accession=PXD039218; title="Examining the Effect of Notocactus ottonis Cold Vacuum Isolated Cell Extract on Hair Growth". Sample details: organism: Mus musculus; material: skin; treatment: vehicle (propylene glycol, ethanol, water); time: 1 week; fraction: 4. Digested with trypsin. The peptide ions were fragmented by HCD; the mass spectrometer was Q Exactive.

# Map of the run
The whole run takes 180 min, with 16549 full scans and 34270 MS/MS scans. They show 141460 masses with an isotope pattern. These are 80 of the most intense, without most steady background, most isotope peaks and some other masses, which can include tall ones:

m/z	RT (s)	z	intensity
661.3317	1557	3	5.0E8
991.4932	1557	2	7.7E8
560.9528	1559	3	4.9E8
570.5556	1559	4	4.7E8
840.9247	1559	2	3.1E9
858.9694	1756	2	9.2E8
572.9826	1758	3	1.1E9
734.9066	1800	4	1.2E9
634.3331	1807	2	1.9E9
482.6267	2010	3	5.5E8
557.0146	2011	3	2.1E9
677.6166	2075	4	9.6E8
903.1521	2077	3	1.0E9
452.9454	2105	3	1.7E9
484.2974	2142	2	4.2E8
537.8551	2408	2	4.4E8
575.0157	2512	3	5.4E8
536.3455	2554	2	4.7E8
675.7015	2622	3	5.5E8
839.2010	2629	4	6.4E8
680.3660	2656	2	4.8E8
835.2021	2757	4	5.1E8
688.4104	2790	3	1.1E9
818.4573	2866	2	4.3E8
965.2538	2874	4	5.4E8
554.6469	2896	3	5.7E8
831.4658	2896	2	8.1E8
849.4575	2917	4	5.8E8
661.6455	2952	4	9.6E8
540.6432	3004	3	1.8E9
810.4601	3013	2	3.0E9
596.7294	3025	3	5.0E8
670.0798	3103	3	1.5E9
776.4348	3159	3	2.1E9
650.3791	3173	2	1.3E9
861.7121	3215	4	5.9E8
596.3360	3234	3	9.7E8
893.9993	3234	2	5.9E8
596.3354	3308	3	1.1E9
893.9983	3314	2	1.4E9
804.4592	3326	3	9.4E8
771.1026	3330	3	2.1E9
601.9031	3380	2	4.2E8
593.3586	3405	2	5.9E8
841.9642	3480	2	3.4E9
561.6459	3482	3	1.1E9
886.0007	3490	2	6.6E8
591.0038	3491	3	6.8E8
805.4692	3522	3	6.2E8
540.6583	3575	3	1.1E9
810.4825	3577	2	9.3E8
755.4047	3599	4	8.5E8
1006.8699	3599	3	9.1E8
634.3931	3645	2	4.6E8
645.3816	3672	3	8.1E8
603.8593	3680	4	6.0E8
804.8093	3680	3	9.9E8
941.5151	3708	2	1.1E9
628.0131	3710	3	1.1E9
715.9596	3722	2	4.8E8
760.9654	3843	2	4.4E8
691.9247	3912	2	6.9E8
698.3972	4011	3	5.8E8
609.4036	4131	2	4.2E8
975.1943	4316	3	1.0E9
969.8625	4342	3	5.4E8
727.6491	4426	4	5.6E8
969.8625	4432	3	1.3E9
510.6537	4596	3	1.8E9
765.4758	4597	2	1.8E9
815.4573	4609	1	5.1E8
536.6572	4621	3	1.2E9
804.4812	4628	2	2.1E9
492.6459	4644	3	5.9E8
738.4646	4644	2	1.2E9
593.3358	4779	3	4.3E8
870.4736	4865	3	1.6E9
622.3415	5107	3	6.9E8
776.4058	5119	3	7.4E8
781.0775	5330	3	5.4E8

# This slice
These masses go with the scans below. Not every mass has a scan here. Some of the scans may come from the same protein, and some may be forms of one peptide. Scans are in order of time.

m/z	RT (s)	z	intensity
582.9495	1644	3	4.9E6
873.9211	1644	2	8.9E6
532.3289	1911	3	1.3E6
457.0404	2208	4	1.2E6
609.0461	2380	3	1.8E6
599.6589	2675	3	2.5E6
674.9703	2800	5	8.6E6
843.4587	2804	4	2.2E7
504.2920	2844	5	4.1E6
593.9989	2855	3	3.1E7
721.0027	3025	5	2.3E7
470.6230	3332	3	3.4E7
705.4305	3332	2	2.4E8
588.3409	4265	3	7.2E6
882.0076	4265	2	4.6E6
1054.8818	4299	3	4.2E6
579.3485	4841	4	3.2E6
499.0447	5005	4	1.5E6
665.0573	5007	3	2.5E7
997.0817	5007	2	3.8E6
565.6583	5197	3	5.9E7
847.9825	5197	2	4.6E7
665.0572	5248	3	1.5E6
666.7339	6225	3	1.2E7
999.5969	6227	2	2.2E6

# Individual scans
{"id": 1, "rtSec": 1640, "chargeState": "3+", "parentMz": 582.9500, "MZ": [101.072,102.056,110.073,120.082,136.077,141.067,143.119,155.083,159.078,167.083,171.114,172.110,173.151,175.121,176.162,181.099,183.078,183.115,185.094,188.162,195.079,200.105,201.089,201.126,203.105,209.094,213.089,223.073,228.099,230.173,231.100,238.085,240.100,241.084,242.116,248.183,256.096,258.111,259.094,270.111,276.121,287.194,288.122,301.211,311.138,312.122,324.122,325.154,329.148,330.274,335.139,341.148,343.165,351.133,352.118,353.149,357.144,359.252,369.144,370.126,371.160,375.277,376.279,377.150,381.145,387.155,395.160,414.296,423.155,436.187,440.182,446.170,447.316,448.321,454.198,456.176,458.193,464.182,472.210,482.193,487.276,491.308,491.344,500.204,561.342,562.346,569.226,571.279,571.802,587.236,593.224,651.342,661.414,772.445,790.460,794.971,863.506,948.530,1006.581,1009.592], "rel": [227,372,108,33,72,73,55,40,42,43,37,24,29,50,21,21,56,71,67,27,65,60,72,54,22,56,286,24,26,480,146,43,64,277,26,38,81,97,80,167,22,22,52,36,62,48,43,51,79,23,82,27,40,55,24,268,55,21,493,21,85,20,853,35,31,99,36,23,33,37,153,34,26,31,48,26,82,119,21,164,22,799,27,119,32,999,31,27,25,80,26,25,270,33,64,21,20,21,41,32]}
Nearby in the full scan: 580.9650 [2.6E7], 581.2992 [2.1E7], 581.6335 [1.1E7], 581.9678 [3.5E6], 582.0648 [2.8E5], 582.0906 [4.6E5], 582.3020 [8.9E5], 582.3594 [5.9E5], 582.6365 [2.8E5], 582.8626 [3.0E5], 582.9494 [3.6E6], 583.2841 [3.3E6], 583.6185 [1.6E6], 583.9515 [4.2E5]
Best candidate: EEQAEPDGTEVADK(tmt)
Conf.: 99%
Lower-ranked matches: none
Annotated peaks: {"imm(Q)": 101.072, "a1": 102.056, "int(GT-H2O)": 141.067, "int(VA-CO)": 143.119, "int(GT)": 159.078, "int(VA)": 171.114, "int(QA-CO)": 172.110, "int(AE-H2O)": 183.078, "int(PD-CO)": 185.094, "int(QA)": 200.105, "int(AE)": 201.089, "int(PD)": 213.089, "tag ion": 230.173, "a2": 231.100, "int(EQ-H2O)": 240.100, "b2-H2O": 241.084, "int(EQ)": 258.111, "b2": 259.094, "int(PDG)": 270.111, "int(GTE)": 288.122, "int(EQA-H2O)": 311.138, "int(EQA)": 329.148, "y1-NH3": 359.252, "b3-H2O": 369.144, "b3-NH3": 370.126, "int(PDGT)": 371.160, "y1": 376.279, "b3": 387.155, "b4-H2O": 440.182, "b4": 458.193, "y2": 491.308, "int(PDGTE)": 500.204, "y3": 562.346, "b5-H2O": 569.226, "y9-H2O++": 571.802, "b5": 587.236, "y4": 661.414, "y5-H2O": 772.445, "y5": 790.460, "y7": 948.530}

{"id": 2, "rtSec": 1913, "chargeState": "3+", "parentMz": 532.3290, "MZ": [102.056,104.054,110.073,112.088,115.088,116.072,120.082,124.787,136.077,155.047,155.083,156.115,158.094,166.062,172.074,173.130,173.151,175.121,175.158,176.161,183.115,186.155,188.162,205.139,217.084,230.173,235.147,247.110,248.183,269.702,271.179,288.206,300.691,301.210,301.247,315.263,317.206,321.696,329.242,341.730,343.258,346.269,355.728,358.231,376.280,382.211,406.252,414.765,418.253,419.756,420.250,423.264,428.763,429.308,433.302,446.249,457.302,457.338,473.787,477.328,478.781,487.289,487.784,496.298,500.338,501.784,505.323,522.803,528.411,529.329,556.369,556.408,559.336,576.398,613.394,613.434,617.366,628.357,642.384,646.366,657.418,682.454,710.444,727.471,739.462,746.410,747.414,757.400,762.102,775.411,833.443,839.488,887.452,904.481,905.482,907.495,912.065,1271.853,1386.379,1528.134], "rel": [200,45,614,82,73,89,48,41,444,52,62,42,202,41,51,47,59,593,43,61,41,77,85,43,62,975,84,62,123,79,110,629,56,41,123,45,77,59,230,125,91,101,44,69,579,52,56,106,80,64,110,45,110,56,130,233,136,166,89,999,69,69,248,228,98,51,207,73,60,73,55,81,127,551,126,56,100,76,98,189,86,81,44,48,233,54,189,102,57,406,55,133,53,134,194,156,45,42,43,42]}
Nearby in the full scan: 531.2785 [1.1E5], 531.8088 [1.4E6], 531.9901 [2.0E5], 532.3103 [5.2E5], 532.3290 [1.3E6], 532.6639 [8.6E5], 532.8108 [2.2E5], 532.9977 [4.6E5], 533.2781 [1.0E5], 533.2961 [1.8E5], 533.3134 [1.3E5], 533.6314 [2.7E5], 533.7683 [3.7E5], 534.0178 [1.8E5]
Best candidate: VK(tmt)VGNEYVTK(tmt)
Conf.: 99%
Lower-ranked matches: none
Annotated peaks: {"imm(E)": 102.056, "imm(Y)": 136.077, "tag ion": 230.173, "b3-H2O++": 269.702, "b5-NH3++": 355.728, "y1": 376.280, "b6-H2O++": 419.756, "b6-NH3++": 420.250, "b6++": 428.763, "b2": 457.338, "y2": 477.328, "b7-NH3++": 501.784, "a3": 528.411, "b3": 556.408, "y3": 576.398, "b4": 613.434, "b5-NH3": 710.444, "b5": 727.471, "y4": 739.462, "b6-NH3": 839.488}

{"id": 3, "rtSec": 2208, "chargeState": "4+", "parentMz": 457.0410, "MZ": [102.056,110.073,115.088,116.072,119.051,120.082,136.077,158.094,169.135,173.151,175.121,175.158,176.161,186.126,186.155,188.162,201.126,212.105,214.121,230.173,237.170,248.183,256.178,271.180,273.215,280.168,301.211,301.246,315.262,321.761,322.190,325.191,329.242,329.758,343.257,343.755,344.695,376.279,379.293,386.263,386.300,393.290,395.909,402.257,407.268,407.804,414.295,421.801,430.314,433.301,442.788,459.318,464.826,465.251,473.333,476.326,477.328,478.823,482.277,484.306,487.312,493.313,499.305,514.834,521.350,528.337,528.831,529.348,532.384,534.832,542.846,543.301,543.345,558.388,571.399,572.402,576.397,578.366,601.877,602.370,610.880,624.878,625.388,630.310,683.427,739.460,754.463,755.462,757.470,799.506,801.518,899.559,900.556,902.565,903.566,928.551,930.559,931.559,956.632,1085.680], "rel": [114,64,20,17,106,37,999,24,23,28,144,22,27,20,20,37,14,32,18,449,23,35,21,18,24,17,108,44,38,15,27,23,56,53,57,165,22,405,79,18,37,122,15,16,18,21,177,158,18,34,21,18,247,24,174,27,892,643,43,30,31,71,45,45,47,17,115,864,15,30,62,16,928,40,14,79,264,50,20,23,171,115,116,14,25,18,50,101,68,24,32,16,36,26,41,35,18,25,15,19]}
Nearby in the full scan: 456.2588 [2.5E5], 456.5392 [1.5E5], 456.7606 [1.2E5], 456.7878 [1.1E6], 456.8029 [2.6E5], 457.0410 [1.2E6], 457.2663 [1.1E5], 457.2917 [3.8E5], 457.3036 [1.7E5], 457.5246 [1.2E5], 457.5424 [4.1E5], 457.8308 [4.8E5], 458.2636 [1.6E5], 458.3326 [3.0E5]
Best candidate: (tmt)-VK(tmt)VGNEYVTK(tmt) picked at isotope +1
Conf.: 99%
Lower-ranked matches: none
Annotated peaks: {"imm(E)": 102.056, "imm(Y)": 136.077, "int(VT)": 201.126, "tag ion": 230.173, "a1": 301.246, "b1": 329.242, "b2++": 343.755, "y1": 376.279, "b3++": 393.290, "b4++": 421.801, "y2-H2O": 459.318, "y2": 477.328, "b5++": 478.823, "y9+++": 499.305, "b6-NH3++": 534.832, "b6++": 543.345, "y3-H2O": 558.388, "y3": 576.397, "b7++": 624.878, "y4": 739.460, "b5": 956.632, "b6": 1085.680}

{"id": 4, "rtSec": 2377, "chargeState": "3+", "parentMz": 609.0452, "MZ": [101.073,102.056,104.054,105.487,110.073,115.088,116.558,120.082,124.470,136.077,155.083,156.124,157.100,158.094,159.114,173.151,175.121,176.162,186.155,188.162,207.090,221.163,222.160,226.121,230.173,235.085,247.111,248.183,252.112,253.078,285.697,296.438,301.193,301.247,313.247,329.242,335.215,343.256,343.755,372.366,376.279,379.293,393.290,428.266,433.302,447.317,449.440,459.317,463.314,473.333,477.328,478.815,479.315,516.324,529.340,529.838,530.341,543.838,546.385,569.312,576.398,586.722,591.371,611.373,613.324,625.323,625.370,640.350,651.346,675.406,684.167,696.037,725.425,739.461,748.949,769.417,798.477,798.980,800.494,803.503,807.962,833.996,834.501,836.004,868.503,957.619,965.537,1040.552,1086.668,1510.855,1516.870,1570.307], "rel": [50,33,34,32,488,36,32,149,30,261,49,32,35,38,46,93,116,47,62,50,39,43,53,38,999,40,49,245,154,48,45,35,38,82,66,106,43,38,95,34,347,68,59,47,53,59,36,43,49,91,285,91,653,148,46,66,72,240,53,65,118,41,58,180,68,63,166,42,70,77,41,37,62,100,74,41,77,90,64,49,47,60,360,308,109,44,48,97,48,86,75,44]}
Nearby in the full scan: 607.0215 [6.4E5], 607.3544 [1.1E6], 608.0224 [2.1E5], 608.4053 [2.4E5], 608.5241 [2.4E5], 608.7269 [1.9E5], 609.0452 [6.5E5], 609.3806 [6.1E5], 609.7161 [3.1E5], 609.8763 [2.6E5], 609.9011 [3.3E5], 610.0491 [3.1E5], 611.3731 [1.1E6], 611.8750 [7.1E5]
Against scan 2, this peptide measures about 230.15 Da heavier. Recurring here: that scan's y1, y2, y3 and y4. Shifted by that mass, divided by the ion's charge: scan 2's b5 to 957.619, b6++ to 543.838.
Best candidate: (tmt)-VK(tmt)VGN(deam)EYVTK(tmt)
Conf.: 98%
Lower-ranked matches: none
Annotated peaks: {"imm(E)": 102.056, "imm(Y)": 136.077, "tag ion": 230.173, "a1": 301.247, "b1": 329.242, "b2++": 343.755, "y1": 376.279, "b3++": 393.290, "y2-H2O": 459.317, "y2": 477.328, "b5++": 479.315, "b6++": 543.838, "y3": 576.398, "b7++": 625.370, "b9++": 725.425, "y4": 739.461, "y9++": 748.949, "y5": 868.503, "b5": 957.619, "y7": 1040.552, "b6": 1086.668}

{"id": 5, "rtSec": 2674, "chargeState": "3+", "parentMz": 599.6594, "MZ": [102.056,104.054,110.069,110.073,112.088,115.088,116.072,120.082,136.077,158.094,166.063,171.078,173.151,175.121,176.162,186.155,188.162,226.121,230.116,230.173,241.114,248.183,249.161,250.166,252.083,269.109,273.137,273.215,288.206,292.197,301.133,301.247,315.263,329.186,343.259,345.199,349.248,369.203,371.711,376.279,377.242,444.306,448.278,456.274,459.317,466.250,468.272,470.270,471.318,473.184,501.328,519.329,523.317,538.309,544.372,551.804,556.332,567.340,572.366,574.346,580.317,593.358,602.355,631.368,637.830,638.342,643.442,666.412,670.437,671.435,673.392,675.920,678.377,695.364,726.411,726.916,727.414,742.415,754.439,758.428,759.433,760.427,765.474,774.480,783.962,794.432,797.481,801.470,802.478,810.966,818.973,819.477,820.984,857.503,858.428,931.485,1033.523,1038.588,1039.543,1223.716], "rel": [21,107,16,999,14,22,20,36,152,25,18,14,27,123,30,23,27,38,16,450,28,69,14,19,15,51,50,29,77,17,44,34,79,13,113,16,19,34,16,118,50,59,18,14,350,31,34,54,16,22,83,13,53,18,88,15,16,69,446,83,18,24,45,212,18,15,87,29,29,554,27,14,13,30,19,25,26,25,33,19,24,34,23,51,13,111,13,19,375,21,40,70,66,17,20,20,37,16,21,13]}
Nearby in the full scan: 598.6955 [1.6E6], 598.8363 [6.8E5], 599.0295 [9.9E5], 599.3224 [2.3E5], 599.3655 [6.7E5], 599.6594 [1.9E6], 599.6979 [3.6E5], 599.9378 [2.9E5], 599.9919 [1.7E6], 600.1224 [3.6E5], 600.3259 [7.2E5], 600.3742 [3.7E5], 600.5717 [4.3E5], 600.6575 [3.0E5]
Best candidate: (tmt)-LTGAVMHYGN(deam)M(ox)K(tmt)
Conf.: 99%
Lower-ranked matches: none
Annotated peaks: {"imm(M)": 104.054, "imm(H)": 110.073, "imm(Y)": 136.077, "int(TGA)": 230.116, "tag ion": 230.173, "int(MH-CO)": 241.114, "int(MH)": 269.109, "int(HY-CO)": 273.137, "int(HY)": 301.133, "a1": 315.263, "int(TGAV)": 329.186, "b1": 343.259, "y1": 376.279, "b2": 444.306, "y2-CH4SO": 459.317, "b7++": 470.270, "int(HYGN(deam))": 473.184, "b3": 501.328, "y2": 523.317, "a4": 544.372, "b8++": 551.804, "b4": 572.366, "y3-CH4SO": 574.346, "b9++": 580.317, "y4-CH4SO": 631.368, "b10++": 637.830, "y3": 638.342, "a5": 643.442, "b5": 671.435, "y4": 695.364, "a6": 774.480, "y5-CH4SO": 794.432, "b6": 802.478, "y5": 858.428}

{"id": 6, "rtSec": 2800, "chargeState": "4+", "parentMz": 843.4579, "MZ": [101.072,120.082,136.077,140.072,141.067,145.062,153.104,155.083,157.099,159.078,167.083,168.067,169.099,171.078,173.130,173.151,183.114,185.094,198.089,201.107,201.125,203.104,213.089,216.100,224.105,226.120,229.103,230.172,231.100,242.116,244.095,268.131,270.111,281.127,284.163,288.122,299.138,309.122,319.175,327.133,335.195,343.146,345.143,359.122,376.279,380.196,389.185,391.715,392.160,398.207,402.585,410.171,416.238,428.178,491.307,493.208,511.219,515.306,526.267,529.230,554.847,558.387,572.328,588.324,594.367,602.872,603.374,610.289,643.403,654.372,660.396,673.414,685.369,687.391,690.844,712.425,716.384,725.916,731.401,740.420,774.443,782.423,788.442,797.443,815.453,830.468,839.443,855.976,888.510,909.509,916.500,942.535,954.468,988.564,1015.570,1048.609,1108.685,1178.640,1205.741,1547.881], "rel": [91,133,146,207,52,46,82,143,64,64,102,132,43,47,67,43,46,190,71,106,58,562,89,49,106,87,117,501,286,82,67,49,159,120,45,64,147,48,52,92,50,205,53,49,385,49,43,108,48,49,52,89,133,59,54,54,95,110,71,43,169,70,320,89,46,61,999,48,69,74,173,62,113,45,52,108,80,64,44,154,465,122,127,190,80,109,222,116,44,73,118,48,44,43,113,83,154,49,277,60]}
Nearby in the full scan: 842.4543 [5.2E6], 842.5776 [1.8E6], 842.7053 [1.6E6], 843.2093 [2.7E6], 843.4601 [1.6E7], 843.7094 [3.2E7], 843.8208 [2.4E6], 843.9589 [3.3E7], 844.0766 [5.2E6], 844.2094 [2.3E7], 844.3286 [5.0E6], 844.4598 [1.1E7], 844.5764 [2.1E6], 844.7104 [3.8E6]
Best candidate: TEGGTTVTVK(tmt)DDQVYPMNPPK(tmt)YDK(tmt)
Conf.: 99%
Lower-ranked matches: none
Annotated peaks: {"imm(Q)": 101.072, "imm(Y)": 136.077, "int(GGT-H2O)": 198.089, "a2": 203.104, "b2-H2O": 213.089, "int(GGT)": 216.100, "tag ion": 230.172, "b2": 231.100, "int(EGG)": 244.095, "b3-H2O": 270.111, "b3": 288.122, "y3-NH3++": 319.175, "b4-H2O": 327.133, "int(PMN)": 343.146, "b4": 345.143, "int(DDQ)": 359.122, "y1": 376.279, "y6+++": 402.585, "b5-H2O": 428.178, "y2": 491.307, "b6-H2O": 529.230, "y5++": 554.847, "int(TVK(tmt))": 558.387, "int(K(tmt)DD)": 588.324, "y6-H2O++": 594.367, "y6++": 603.374, "y3": 654.372, "y7++": 660.396, "int(TVK(tmt)D)": 673.414, "int(VK(tmt)DD)": 687.391, "int(K(tmt)DDQ)": 716.384, "y8++": 725.916, "y9++": 774.443, "int(PPK(tmt)YD)": 830.468, "y10++": 855.976, "y5": 1108.685, "y6": 1205.741, "y9": 1547.881}

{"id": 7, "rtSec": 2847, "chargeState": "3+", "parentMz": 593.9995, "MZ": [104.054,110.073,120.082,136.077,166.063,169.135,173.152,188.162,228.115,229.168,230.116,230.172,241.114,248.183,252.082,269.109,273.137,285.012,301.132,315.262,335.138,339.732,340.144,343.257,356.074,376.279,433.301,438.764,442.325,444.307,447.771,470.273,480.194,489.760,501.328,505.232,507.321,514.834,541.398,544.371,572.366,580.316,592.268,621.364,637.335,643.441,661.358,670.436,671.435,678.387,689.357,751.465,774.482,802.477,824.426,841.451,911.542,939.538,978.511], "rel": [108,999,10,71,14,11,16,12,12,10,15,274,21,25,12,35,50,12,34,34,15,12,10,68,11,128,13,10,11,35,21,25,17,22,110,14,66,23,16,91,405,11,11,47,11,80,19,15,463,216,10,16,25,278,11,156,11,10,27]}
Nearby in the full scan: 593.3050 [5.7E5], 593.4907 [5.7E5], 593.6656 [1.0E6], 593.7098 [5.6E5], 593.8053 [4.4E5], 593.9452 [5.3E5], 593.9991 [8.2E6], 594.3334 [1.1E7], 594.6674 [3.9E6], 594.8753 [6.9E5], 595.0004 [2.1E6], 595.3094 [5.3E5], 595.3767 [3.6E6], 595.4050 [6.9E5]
Relative to scan 5, this peptide measures about 16.98 Da lighter. The peaks in common include scan 5's b2, b3, b4, b5, b6, b7++, b9++ and y1. Moved by the same mass: that scan's y3 to 621.364, y4 to 678.387, y5 to 841.451.
Best candidate: (tmt)-LTGAVMHYGNMK(tmt)
Conf.: 99%
Lower-ranked matches: none
Annotated peaks: {"imm(M)": 104.054, "imm(H)": 110.073, "imm(Y)": 136.077, "int(TGA)": 230.116, "tag ion": 230.172, "int(MH-CO)": 241.114, "int(MH)": 269.109, "int(HY-CO)": 273.137, "int(HY)": 301.132, "a1": 315.262, "int(YGN)": 335.138, "b1": 343.257, "y1": 376.279, "b2": 444.307, "b7++": 470.273, "y6++": 489.760, "b3": 501.328, "y2": 507.321, "a4": 544.371, "b4": 572.366, "b9++": 580.316, "y3": 621.364, "b10++": 637.335, "a5": 643.441, "y4-NH3": 661.358, "b5": 671.435, "y4": 678.387, "a6": 774.482, "b6": 802.477, "y5-NH3": 824.426, "y5": 841.451, "a7": 911.542, "b7": 939.538, "y6": 978.511}

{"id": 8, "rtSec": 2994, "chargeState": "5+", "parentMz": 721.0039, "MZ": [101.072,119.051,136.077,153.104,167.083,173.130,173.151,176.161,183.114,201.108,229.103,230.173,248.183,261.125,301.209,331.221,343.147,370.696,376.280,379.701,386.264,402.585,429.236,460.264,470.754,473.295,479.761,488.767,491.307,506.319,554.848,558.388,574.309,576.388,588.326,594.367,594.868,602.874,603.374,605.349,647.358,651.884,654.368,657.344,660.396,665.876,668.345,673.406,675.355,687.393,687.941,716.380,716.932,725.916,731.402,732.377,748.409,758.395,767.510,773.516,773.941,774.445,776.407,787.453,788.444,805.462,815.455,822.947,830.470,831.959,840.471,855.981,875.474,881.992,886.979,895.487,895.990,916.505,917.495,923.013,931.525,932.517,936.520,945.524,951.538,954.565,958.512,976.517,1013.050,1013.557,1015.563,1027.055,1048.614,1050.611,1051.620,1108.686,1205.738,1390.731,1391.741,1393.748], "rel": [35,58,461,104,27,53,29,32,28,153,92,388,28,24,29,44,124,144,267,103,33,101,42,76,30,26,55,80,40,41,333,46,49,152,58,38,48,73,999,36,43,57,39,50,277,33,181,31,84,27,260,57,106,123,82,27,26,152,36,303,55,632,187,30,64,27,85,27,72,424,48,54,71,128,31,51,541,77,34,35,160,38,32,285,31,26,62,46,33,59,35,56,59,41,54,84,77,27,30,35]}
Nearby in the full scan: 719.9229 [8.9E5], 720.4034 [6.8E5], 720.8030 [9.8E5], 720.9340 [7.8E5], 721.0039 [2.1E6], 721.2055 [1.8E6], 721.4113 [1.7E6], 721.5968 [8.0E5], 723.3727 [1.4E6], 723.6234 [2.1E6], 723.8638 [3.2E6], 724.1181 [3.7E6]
Best candidate: (tmt)-TEGGTTVTVK(tmt)DDQVYPMNPPK(tmt)YDK(tmt) picked at isotope +1
Conf.: 99%
Lower-ranked matches: none
Annotated peaks: {"imm(Q)": 101.072, "imm(Y)": 136.077, "int(PM-CO)": 201.108, "int(PM)": 229.103, "tag ion": 230.173, "int(YP)": 261.125, "b1": 331.221, "int(PMN)": 343.147, "y1": 376.280, "y6+++": 402.585, "b2": 460.264, "y2-H2O": 473.295, "y2": 491.307, "y4++": 506.319, "y5++": 554.848, "int(TVK(tmt))": 558.388, "b4": 574.309, "int(K(tmt)DD)": 588.326, "y6-H2O++": 594.367, "y6-H2O++ M+1": 594.868, "y6++": 603.374, "a5": 647.358, "y7-NH3++": 651.884, "y3": 654.368, "b5-H2O": 657.344, "y7++": 660.396, "b5": 675.355, "int(VK(tmt)DD)": 687.393, "int(K(tmt)DDQ)": 716.380, "b10++": 716.932, "y8++": 725.916, "a6": 748.409, "b6-H2O": 758.395, "b11++": 774.445, "b6": 776.407, "b12-H2O++": 822.947, "int(PPK(tmt)YD)": 830.470, "b12++": 831.959, "y10++": 855.981, "b7": 875.474, "b13-H2O++": 886.979, "b13++": 895.990, "b14-H2O++": 936.520, "b14++": 945.524, "b8-H2O": 958.512, "b8": 976.517, "b15++": 1027.055, "y5": 1108.686, "y6": 1205.738}

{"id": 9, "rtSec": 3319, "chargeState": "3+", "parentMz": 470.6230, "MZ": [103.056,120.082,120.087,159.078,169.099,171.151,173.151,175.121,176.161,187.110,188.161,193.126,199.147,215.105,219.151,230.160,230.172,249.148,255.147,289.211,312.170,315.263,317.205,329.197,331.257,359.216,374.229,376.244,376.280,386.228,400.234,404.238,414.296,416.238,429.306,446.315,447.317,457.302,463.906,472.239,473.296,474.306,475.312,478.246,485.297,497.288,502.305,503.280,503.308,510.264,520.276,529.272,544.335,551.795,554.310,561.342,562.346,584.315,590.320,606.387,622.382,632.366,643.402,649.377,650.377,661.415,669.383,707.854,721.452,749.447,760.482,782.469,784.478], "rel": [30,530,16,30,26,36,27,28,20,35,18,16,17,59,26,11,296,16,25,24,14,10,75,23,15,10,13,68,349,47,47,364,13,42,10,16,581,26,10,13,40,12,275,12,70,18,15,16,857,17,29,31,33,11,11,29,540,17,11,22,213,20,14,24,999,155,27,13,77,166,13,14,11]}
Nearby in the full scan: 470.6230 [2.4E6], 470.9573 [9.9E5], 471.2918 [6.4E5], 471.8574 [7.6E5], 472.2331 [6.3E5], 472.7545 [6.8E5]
Best candidate: (tmt)-SSVFVVDAK(tmt)
Conf.: 99%
Lower-ranked matches: none
Annotated peaks: {"imm(F)": 120.082, "int(SV-H2O)": 169.099, "int(VV-CO)": 171.151, "int(SV)": 187.110, "int(VV)": 199.147, "int(VD)": 215.105, "tag ion": 230.172, "a1": 289.211, "b1": 317.205, "a2": 376.244, "y1": 376.280, "b2-H2O": 386.228, "b2": 404.238, "y2-H2O": 429.306, "y2": 447.317, "a3": 475.312, "b3-H2O": 485.297, "b3": 503.308, "y3-H2O": 544.335, "y3": 562.346, "a4": 622.382, "b4-H2O": 632.366, "y4-H2O": 643.402, "b4": 650.377, "y4": 661.415, "a5": 721.452, "b5": 749.447, "y5": 760.482}

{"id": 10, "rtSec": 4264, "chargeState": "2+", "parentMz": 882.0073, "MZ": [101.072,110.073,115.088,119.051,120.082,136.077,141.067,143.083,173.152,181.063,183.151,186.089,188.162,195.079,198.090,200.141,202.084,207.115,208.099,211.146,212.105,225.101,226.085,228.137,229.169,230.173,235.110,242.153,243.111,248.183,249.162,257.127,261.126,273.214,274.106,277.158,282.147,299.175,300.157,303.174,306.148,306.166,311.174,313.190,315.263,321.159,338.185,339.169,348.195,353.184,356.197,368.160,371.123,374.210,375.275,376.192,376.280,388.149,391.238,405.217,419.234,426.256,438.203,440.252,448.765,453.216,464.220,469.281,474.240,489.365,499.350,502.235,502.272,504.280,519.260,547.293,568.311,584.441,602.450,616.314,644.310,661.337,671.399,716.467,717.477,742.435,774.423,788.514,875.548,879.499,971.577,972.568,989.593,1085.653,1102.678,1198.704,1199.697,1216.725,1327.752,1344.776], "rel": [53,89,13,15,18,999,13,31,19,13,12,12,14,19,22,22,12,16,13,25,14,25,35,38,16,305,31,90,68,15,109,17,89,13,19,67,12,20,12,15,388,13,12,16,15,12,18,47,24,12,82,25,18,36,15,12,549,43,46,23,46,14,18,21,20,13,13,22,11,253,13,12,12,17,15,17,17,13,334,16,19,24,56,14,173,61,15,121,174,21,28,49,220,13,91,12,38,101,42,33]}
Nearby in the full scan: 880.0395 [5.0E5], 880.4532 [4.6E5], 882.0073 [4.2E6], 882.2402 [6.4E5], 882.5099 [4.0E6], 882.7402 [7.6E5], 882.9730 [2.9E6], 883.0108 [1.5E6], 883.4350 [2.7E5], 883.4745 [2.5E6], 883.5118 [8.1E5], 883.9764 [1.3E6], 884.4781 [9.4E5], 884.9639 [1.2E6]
Best candidate: AAYLQNLNSADLLK(tmt)
Conf.: 99%
Lower-ranked matches: none
Annotated peaks: {"imm(Q)": 101.072, "a2": 115.088, "imm(Y)": 136.077, "b2": 143.083, "int(NL-CO)": 200.141, "int(NS)": 202.084, "int(AY-CO)": 207.115, "int(NL)": 228.137, "tag ion": 230.173, "int(AY)": 235.110, "int(LQ)": 242.153, "int(QN)": 243.111, "int(YL-CO)": 249.162, "int(SAD)": 274.106, "int(YL)": 277.158, "int(ADL)": 300.157, "b3": 306.148, "int(AYL)": 348.195, "int(LQN)": 356.197, "y1": 376.280, "int(NSAD)": 388.149, "a4": 391.238, "int(YLQ)": 405.217, "b4": 419.234, "int(LQNL)": 469.281, "y2": 489.365, "int(YLQN)": 519.260, "b5": 547.293, "y3-H2O": 584.441, "y3": 602.450, "b6-NH3": 644.310, "b6": 661.337, "y4": 717.477, "b7": 774.423, "y5": 788.514, "y6": 875.548, "y7-H2O": 971.577, "y7-NH3": 972.568, "y7": 989.593, "y8-NH3": 1085.653, "y8": 1102.678, "y9-H2O": 1198.704, "y9-NH3": 1199.697, "y9": 1216.725, "y10-NH3": 1327.752, "y10": 1344.776}

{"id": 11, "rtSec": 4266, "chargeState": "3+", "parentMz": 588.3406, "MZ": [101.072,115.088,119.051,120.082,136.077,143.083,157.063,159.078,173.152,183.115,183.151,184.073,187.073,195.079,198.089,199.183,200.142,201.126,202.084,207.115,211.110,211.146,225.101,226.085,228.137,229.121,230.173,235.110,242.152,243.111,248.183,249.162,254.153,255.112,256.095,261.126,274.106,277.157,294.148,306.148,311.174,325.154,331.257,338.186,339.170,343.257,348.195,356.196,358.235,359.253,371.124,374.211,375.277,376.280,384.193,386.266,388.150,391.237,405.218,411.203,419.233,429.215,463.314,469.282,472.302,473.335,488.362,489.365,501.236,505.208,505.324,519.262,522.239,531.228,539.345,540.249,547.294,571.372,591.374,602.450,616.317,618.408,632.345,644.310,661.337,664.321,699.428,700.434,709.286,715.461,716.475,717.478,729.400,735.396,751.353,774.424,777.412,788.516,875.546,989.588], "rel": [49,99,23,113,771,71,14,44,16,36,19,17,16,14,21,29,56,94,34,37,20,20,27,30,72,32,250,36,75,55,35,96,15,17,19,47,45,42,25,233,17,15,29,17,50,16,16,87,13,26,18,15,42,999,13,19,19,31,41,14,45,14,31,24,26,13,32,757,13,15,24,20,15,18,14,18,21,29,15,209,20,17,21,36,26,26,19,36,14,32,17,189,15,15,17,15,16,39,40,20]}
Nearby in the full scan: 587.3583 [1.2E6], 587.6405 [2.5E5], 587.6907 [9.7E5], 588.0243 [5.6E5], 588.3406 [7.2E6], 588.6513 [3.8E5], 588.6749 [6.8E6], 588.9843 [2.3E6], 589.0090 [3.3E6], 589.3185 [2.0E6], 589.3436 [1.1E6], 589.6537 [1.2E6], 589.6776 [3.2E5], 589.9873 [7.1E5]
Same neutral mass as scan 10, in a different charge state and at about the same time. The peaks in common include scan 10's b7, y1, y2, y3, y4, y5, y6 and y7.
Best candidate: AAYLQNLNSADLLK(tmt)
Conf.: 99%
Lower-ranked matches: none
Annotated peaks: {"imm(Q)": 101.072, "a2": 115.088, "imm(Y)": 136.077, "b2": 143.083, "int(SA)": 159.078, "int(NS-H2O)": 184.073, "int(AD)": 187.073, "int(NL-CO)": 200.142, "int(DL-CO)": 201.126, "int(NS)": 202.084, "int(AY-CO)": 207.115, "int(NL)": 228.137, "int(DL)": 229.121, "tag ion": 230.173, "int(AY)": 235.110, "int(LQ)": 242.152, "int(QN)": 243.111, "int(YL-CO)": 249.162, "int(SAD-H2O)": 256.095, "int(SAD)": 274.106, "int(YL)": 277.157, "b3": 306.148, "int(AYL)": 348.195, "int(LQN)": 356.196, "y1-NH3": 359.253, "y1": 376.280, "int(NSAD)": 388.150, "a4": 391.237, "int(YLQ)": 405.218, "b4": 419.233, "int(NLNS)": 429.215, "int(LQNL)": 469.282, "y2": 489.365, "int(YLQN)": 519.262, "b5": 547.294, "y3": 602.450, "b6-NH3": 644.310, "b6": 661.337, "y4": 717.478, "b7": 774.424, "y5": 788.516, "y6": 875.546, "y7": 989.588}

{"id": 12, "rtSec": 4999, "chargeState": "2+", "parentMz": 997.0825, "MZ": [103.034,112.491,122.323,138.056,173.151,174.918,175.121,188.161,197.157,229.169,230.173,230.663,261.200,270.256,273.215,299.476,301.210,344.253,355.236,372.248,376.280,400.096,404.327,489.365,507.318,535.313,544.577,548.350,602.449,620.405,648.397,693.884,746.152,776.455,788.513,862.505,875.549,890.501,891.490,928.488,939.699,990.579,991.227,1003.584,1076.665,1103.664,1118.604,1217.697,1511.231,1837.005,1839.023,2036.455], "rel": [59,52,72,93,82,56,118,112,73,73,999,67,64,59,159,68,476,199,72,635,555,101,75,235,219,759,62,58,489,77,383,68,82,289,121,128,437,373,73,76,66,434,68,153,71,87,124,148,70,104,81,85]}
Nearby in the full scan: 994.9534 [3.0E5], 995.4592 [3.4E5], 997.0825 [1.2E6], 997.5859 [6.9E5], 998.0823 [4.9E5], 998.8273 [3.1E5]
Relative to scan 10, the neutral mass is about 230.15 Da heavier. Shared peaks include scan 10's y1, y2, y3, y5 and y6.
Best candidate: (tmt)-AAYLQNLN(deam)SADLLK(tmt)
Conf.: 99%
Lower-ranked matches: none
Annotated peaks: {"tag ion": 230.173, "a1": 273.215, "b1": 301.210, "a2": 344.253, "b2": 372.248, "y1": 376.280, "y2": 489.365, "a3": 507.318, "b3": 535.313, "y3": 602.449, "a4": 620.405, "b4": 648.397, "b5": 776.455, "y5": 788.513, "a6": 862.505, "y6": 875.549, "b6": 890.501, "y7": 990.579, "b7": 1003.584, "y8": 1103.664, "b8": 1118.604, "y9": 1217.697}

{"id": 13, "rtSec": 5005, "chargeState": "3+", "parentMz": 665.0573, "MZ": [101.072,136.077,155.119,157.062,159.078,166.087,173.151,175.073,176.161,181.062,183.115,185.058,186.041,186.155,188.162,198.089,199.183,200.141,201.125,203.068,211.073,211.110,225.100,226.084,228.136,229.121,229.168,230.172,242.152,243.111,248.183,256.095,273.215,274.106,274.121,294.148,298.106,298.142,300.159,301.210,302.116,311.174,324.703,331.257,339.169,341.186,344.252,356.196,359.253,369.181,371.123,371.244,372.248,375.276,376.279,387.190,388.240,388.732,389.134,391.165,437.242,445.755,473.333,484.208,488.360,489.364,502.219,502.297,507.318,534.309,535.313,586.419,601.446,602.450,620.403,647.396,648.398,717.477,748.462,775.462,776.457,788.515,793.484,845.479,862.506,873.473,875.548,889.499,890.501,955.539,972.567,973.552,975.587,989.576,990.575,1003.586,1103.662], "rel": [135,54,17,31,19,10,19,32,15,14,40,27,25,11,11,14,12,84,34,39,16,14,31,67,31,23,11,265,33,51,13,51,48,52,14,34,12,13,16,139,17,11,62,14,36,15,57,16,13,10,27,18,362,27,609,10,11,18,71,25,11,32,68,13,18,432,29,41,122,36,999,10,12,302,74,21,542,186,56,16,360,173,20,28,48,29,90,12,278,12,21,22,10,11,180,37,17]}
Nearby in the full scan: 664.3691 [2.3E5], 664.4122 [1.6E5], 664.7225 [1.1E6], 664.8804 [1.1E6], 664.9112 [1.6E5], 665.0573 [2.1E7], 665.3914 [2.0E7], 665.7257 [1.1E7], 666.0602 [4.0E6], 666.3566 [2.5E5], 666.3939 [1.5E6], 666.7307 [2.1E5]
The same neutral mass as scan 12, at another charge and at about the same time. Shared peaks include scan 12's b7, y1, y2, y3, y5, y6, y7 and y8.
Best candidate: (tmt)-AAYLQNLN(deam)SADLLK(tmt)
Conf.: 99%
Lower-ranked matches: none
Annotated peaks: {"imm(Q)": 101.072, "imm(Y)": 136.077, "int(SA)": 159.078, "int(N(deam)S-CO)": 175.073, "int(N(deam)S-H2O)": 185.058, "int(NL-CO)": 200.141, "int(LN(deam)-CO)": 201.125, "int(N(deam)S)": 203.068, "int(NL)": 228.136, "int(LN(deam))": 229.121, "tag ion": 230.172, "int(LQ)": 242.152, "int(QN)": 243.111, "int(N(deam)SA-H2O)": 256.095, "a1": 273.215, "int(N(deam)SA)": 274.106, "int(ADL)": 300.159, "b1": 301.210, "a2": 344.252, "int(LQN)": 356.196, "y1-NH3": 359.253, "b2": 372.248, "y1": 376.279, "int(LN(deam)SA)": 387.190, "int(N(deam)SAD)": 389.134, "y2": 489.364, "a3": 507.318, "b3": 535.313, "y3": 602.450, "a4": 620.403, "b4": 648.398, "y4": 717.477, "a5": 748.462, "b5": 776.457, "y5": 788.515, "a6": 862.506, "b6-NH3": 873.473, "y6": 875.548, "b6": 890.501, "y7-H2O": 972.567, "y7-NH3": 973.552, "a7": 975.587, "y7": 990.575, "b7": 1003.586, "y8": 1103.662}

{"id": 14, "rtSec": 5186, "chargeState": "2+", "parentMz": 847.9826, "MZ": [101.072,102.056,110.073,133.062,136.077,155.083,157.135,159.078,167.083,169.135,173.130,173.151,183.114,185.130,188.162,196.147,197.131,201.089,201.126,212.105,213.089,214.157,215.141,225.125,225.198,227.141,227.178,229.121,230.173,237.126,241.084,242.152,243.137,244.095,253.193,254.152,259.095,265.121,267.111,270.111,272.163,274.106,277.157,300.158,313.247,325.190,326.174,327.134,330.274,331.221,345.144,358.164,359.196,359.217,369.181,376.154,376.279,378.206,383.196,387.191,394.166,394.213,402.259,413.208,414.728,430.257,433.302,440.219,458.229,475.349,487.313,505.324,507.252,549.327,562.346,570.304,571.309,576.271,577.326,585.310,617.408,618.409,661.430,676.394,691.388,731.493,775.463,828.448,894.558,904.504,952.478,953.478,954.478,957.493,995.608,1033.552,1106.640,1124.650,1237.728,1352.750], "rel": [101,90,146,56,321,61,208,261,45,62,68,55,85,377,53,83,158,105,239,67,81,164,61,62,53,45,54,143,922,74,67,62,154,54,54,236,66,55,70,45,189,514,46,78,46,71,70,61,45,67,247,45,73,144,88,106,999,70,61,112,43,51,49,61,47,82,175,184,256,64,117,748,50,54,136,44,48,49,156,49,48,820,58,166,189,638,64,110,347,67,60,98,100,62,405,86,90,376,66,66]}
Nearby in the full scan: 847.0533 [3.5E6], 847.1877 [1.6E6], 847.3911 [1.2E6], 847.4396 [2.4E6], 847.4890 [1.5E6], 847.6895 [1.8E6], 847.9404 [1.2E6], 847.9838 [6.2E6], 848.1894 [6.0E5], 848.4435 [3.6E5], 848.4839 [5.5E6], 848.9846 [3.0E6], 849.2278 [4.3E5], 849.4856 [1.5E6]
Best candidate: LASADIETYLLEK(tmt)
Conf.: 99%
Lower-ranked matches: none
Annotated peaks: {"imm(E)": 102.056, "imm(Y)": 136.077, "a2": 157.135, "int(AS)": 159.078, "b2": 185.130, "int(DI-CO)": 201.126, "int(IE-CO)": 215.141, "int(IE-H2O)": 225.125, "int(LL)": 227.178, "int(DI)": 229.121, "tag ion": 230.173, "int(TY-CO)": 237.126, "int(IE)": 243.137, "b3-H2O": 254.152, "int(TY)": 265.121, "b3": 272.163, "int(SAD)": 274.106, "int(YL)": 277.157, "int(ADI)": 300.158, "b4-H2O": 325.190, "int(ASAD)": 345.144, "int(DIE)": 358.164, "int(ETY-H2O)": 376.154, "y1": 376.279, "int(TYL)": 378.206, "int(SADI)": 387.191, "int(ETY)": 394.166, "b5-H2O": 440.219, "b5": 458.229, "y2-H2O": 487.313, "y2": 505.324, "int(IETY)": 507.252, "b6": 571.309, "y3": 618.409, "y4": 731.493, "y5": 894.558, "y6": 995.608, "y7-H2O": 1106.640, "y7": 1124.650, "y8": 1237.728}

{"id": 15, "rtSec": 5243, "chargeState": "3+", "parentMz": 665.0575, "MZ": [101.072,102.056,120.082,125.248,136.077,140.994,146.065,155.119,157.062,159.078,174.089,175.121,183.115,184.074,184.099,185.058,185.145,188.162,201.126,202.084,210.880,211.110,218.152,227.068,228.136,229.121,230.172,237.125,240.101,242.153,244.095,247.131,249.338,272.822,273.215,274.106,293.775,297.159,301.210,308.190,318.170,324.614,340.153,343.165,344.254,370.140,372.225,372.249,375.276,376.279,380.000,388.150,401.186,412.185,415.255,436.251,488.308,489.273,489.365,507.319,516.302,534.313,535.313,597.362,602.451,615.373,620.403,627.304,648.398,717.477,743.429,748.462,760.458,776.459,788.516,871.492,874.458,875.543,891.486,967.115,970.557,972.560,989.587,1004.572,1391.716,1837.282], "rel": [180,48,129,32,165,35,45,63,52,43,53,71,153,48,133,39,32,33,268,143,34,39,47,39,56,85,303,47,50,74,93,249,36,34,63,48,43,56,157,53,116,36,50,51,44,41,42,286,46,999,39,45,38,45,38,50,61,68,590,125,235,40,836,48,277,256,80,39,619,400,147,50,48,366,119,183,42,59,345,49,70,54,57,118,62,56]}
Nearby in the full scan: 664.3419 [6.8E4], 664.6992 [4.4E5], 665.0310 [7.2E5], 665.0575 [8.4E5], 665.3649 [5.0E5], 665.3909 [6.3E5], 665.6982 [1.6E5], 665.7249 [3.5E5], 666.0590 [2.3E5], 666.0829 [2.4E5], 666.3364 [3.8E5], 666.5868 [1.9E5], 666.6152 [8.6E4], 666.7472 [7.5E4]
The same neutral mass as scan 12, at another charge, but 4 min later. A modification may sit on another residue here, which would move the fragments between the two sites. Recurring here: scan 12's b3, b4, b5, y1, y2, y3, y5 and y6.
Best candidate: (tmt)-AAYLQN(deam)LNSADLLK(tmt)
Conf.: 99%
Lower-ranked matches: none
Annotated peaks: {"imm(Q)": 101.072, "imm(Y)": 136.077, "int(SA)": 159.078, "int(NS-CO)": 174.089, "int(NS-H2O)": 184.074, "int(N(deam)L-CO)": 201.126, "int(NS)": 202.084, "int(LN)": 228.136, "int(N(deam)L)": 229.121, "tag ion": 230.172, "int(LQ)": 242.153, "int(QN(deam))": 244.095, "a1": 273.215, "int(SAD)": 274.106, "b1": 301.210, "int(N(deam)LN)": 343.165, "a2": 344.254, "b2": 372.249, "y1": 376.279, "int(NSAD)": 388.150, "y2": 489.365, "a3": 507.319, "b3": 535.313, "y3": 602.451, "a4": 620.403, "b4": 648.398, "y4": 717.477, "a5": 748.462, "b5": 776.459, "y5": 788.516, "b6-NH3": 874.458, "y6": 875.543, "b6": 891.486, "y7-NH3": 972.560, "y7": 989.587, "b7": 1004.572, "b11": 1391.716}

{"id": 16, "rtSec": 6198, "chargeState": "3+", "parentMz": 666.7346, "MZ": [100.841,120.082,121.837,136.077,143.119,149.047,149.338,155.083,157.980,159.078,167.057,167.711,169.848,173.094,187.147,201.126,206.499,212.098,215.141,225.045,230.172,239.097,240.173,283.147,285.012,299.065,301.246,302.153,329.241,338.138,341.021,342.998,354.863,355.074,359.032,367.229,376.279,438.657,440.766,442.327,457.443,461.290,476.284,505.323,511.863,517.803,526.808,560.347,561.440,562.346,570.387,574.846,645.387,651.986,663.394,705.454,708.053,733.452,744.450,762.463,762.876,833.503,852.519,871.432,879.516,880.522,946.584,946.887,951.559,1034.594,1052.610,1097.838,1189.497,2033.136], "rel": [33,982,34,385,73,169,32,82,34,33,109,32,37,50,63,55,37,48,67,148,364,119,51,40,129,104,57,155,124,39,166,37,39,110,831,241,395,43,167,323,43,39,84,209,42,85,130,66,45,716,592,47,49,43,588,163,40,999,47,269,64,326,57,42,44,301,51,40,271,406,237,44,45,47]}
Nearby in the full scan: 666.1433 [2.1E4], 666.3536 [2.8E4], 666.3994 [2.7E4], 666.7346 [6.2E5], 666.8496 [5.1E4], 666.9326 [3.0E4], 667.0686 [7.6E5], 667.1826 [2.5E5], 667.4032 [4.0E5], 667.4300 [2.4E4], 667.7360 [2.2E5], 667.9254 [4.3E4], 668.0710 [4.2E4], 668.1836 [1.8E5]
Best candidate: (tmt)-VIQYFATIAVTGEK(tmt)
Conf.: 99%
Lower-ranked matches: none
Annotated peaks: {"imm(F)": 120.082, "imm(Y)": 136.077, "int(AT-H2O)": 155.083, "int(TG)": 159.078, "int(AT)": 173.094, "int(TI-CO)": 187.147, "int(VT)": 201.126, "int(TI)": 215.141, "tag ion": 230.172, "a1": 301.246, "b1": 329.241, "y1": 376.279, "b2": 442.327, "y2": 505.323, "y3": 562.346, "b3": 570.387, "y4-H2O": 645.387, "y4": 663.394, "a4": 705.454, "b4": 733.452, "y5-H2O": 744.450, "y5": 762.463, "y6": 833.503, "b5": 880.522, "y7": 946.584, "b6": 951.559, "b7-H2O": 1034.594, "b7": 1052.610}

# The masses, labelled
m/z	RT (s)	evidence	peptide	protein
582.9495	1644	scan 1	EEQAEPDGTEVADK(tmt)	Myh1 (or a close relative)
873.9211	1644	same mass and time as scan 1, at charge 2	EEQAEPDGTEVADK(tmt)	Myh1 (or a close relative)
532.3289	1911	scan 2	VK(tmt)VGNEYVTK(tmt)	Myh1 (or a close relative)
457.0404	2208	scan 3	(tmt)-VK(tmt)VGNEYVTK(tmt) picked at isotope +1	Myh1 (or a close relative)
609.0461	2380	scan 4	(tmt)-VK(tmt)VGN(deam)EYVTK(tmt)	Myh1 (or a close relative)
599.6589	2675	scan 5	(tmt)-LTGAVMHYGN(deam)M(ox)K(tmt)	Myh1 (or a close relative)
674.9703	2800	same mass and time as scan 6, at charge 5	TEGGTTVTVK(tmt)DDQVYPMNPPK(tmt)YDK(tmt)	Myh1
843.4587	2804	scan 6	TEGGTTVTVK(tmt)DDQVYPMNPPK(tmt)YDK(tmt)	Myh1
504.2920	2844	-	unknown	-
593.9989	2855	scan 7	(tmt)-LTGAVMHYGNMK(tmt)	Myh1 (or a close relative)
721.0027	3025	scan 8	(tmt)-TEGGTTVTVK(tmt)DDQVYPMNPPK(tmt)YDK(tmt) picked at isotope +1	Myh1
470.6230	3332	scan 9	(tmt)-SSVFVVDAK(tmt)	Myh1 (or a close relative)
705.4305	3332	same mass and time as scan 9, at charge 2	(tmt)-SSVFVVDAK(tmt)	Myh1 (or a close relative)
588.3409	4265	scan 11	AAYLQNLNSADLLK(tmt)	Myh1
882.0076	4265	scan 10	AAYLQNLNSADLLK(tmt)	Myh1
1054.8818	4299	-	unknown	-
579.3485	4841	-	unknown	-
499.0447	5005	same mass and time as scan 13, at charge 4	(tmt)-AAYLQNLN(deam)SADLLK(tmt)	Myh1
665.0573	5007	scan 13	(tmt)-AAYLQNLN(deam)SADLLK(tmt)	Myh1
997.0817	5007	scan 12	(tmt)-AAYLQNLN(deam)SADLLK(tmt)	Myh1
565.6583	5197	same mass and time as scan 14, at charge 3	LASADIETYLLEK(tmt)	Myh1 (or a close relative)
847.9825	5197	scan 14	LASADIETYLLEK(tmt)	Myh1 (or a close relative)
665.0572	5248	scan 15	(tmt)-AAYLQN(deam)LNSADLLK(tmt)	Myh1
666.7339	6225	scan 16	(tmt)-VIQYFATIAVTGEK(tmt)	Myh1
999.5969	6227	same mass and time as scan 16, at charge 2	(tmt)-VIQYFATIAVTGEK(tmt)	Myh1

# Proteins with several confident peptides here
- Scans 1, 2, 3, 4, 5, 6, 7, 8, 9, 10, 11, 12, 13, 14, 15 and 16: 8 peptides of Myosin-1 (Myh1, Q5SX40, Mus musculus). These scans cover residues 36-44, 64-87, 192-205, 261-273, 355-366, 373-400 and 407-416 of its 1942 residues. 5 of the peptides could also come from a close relative.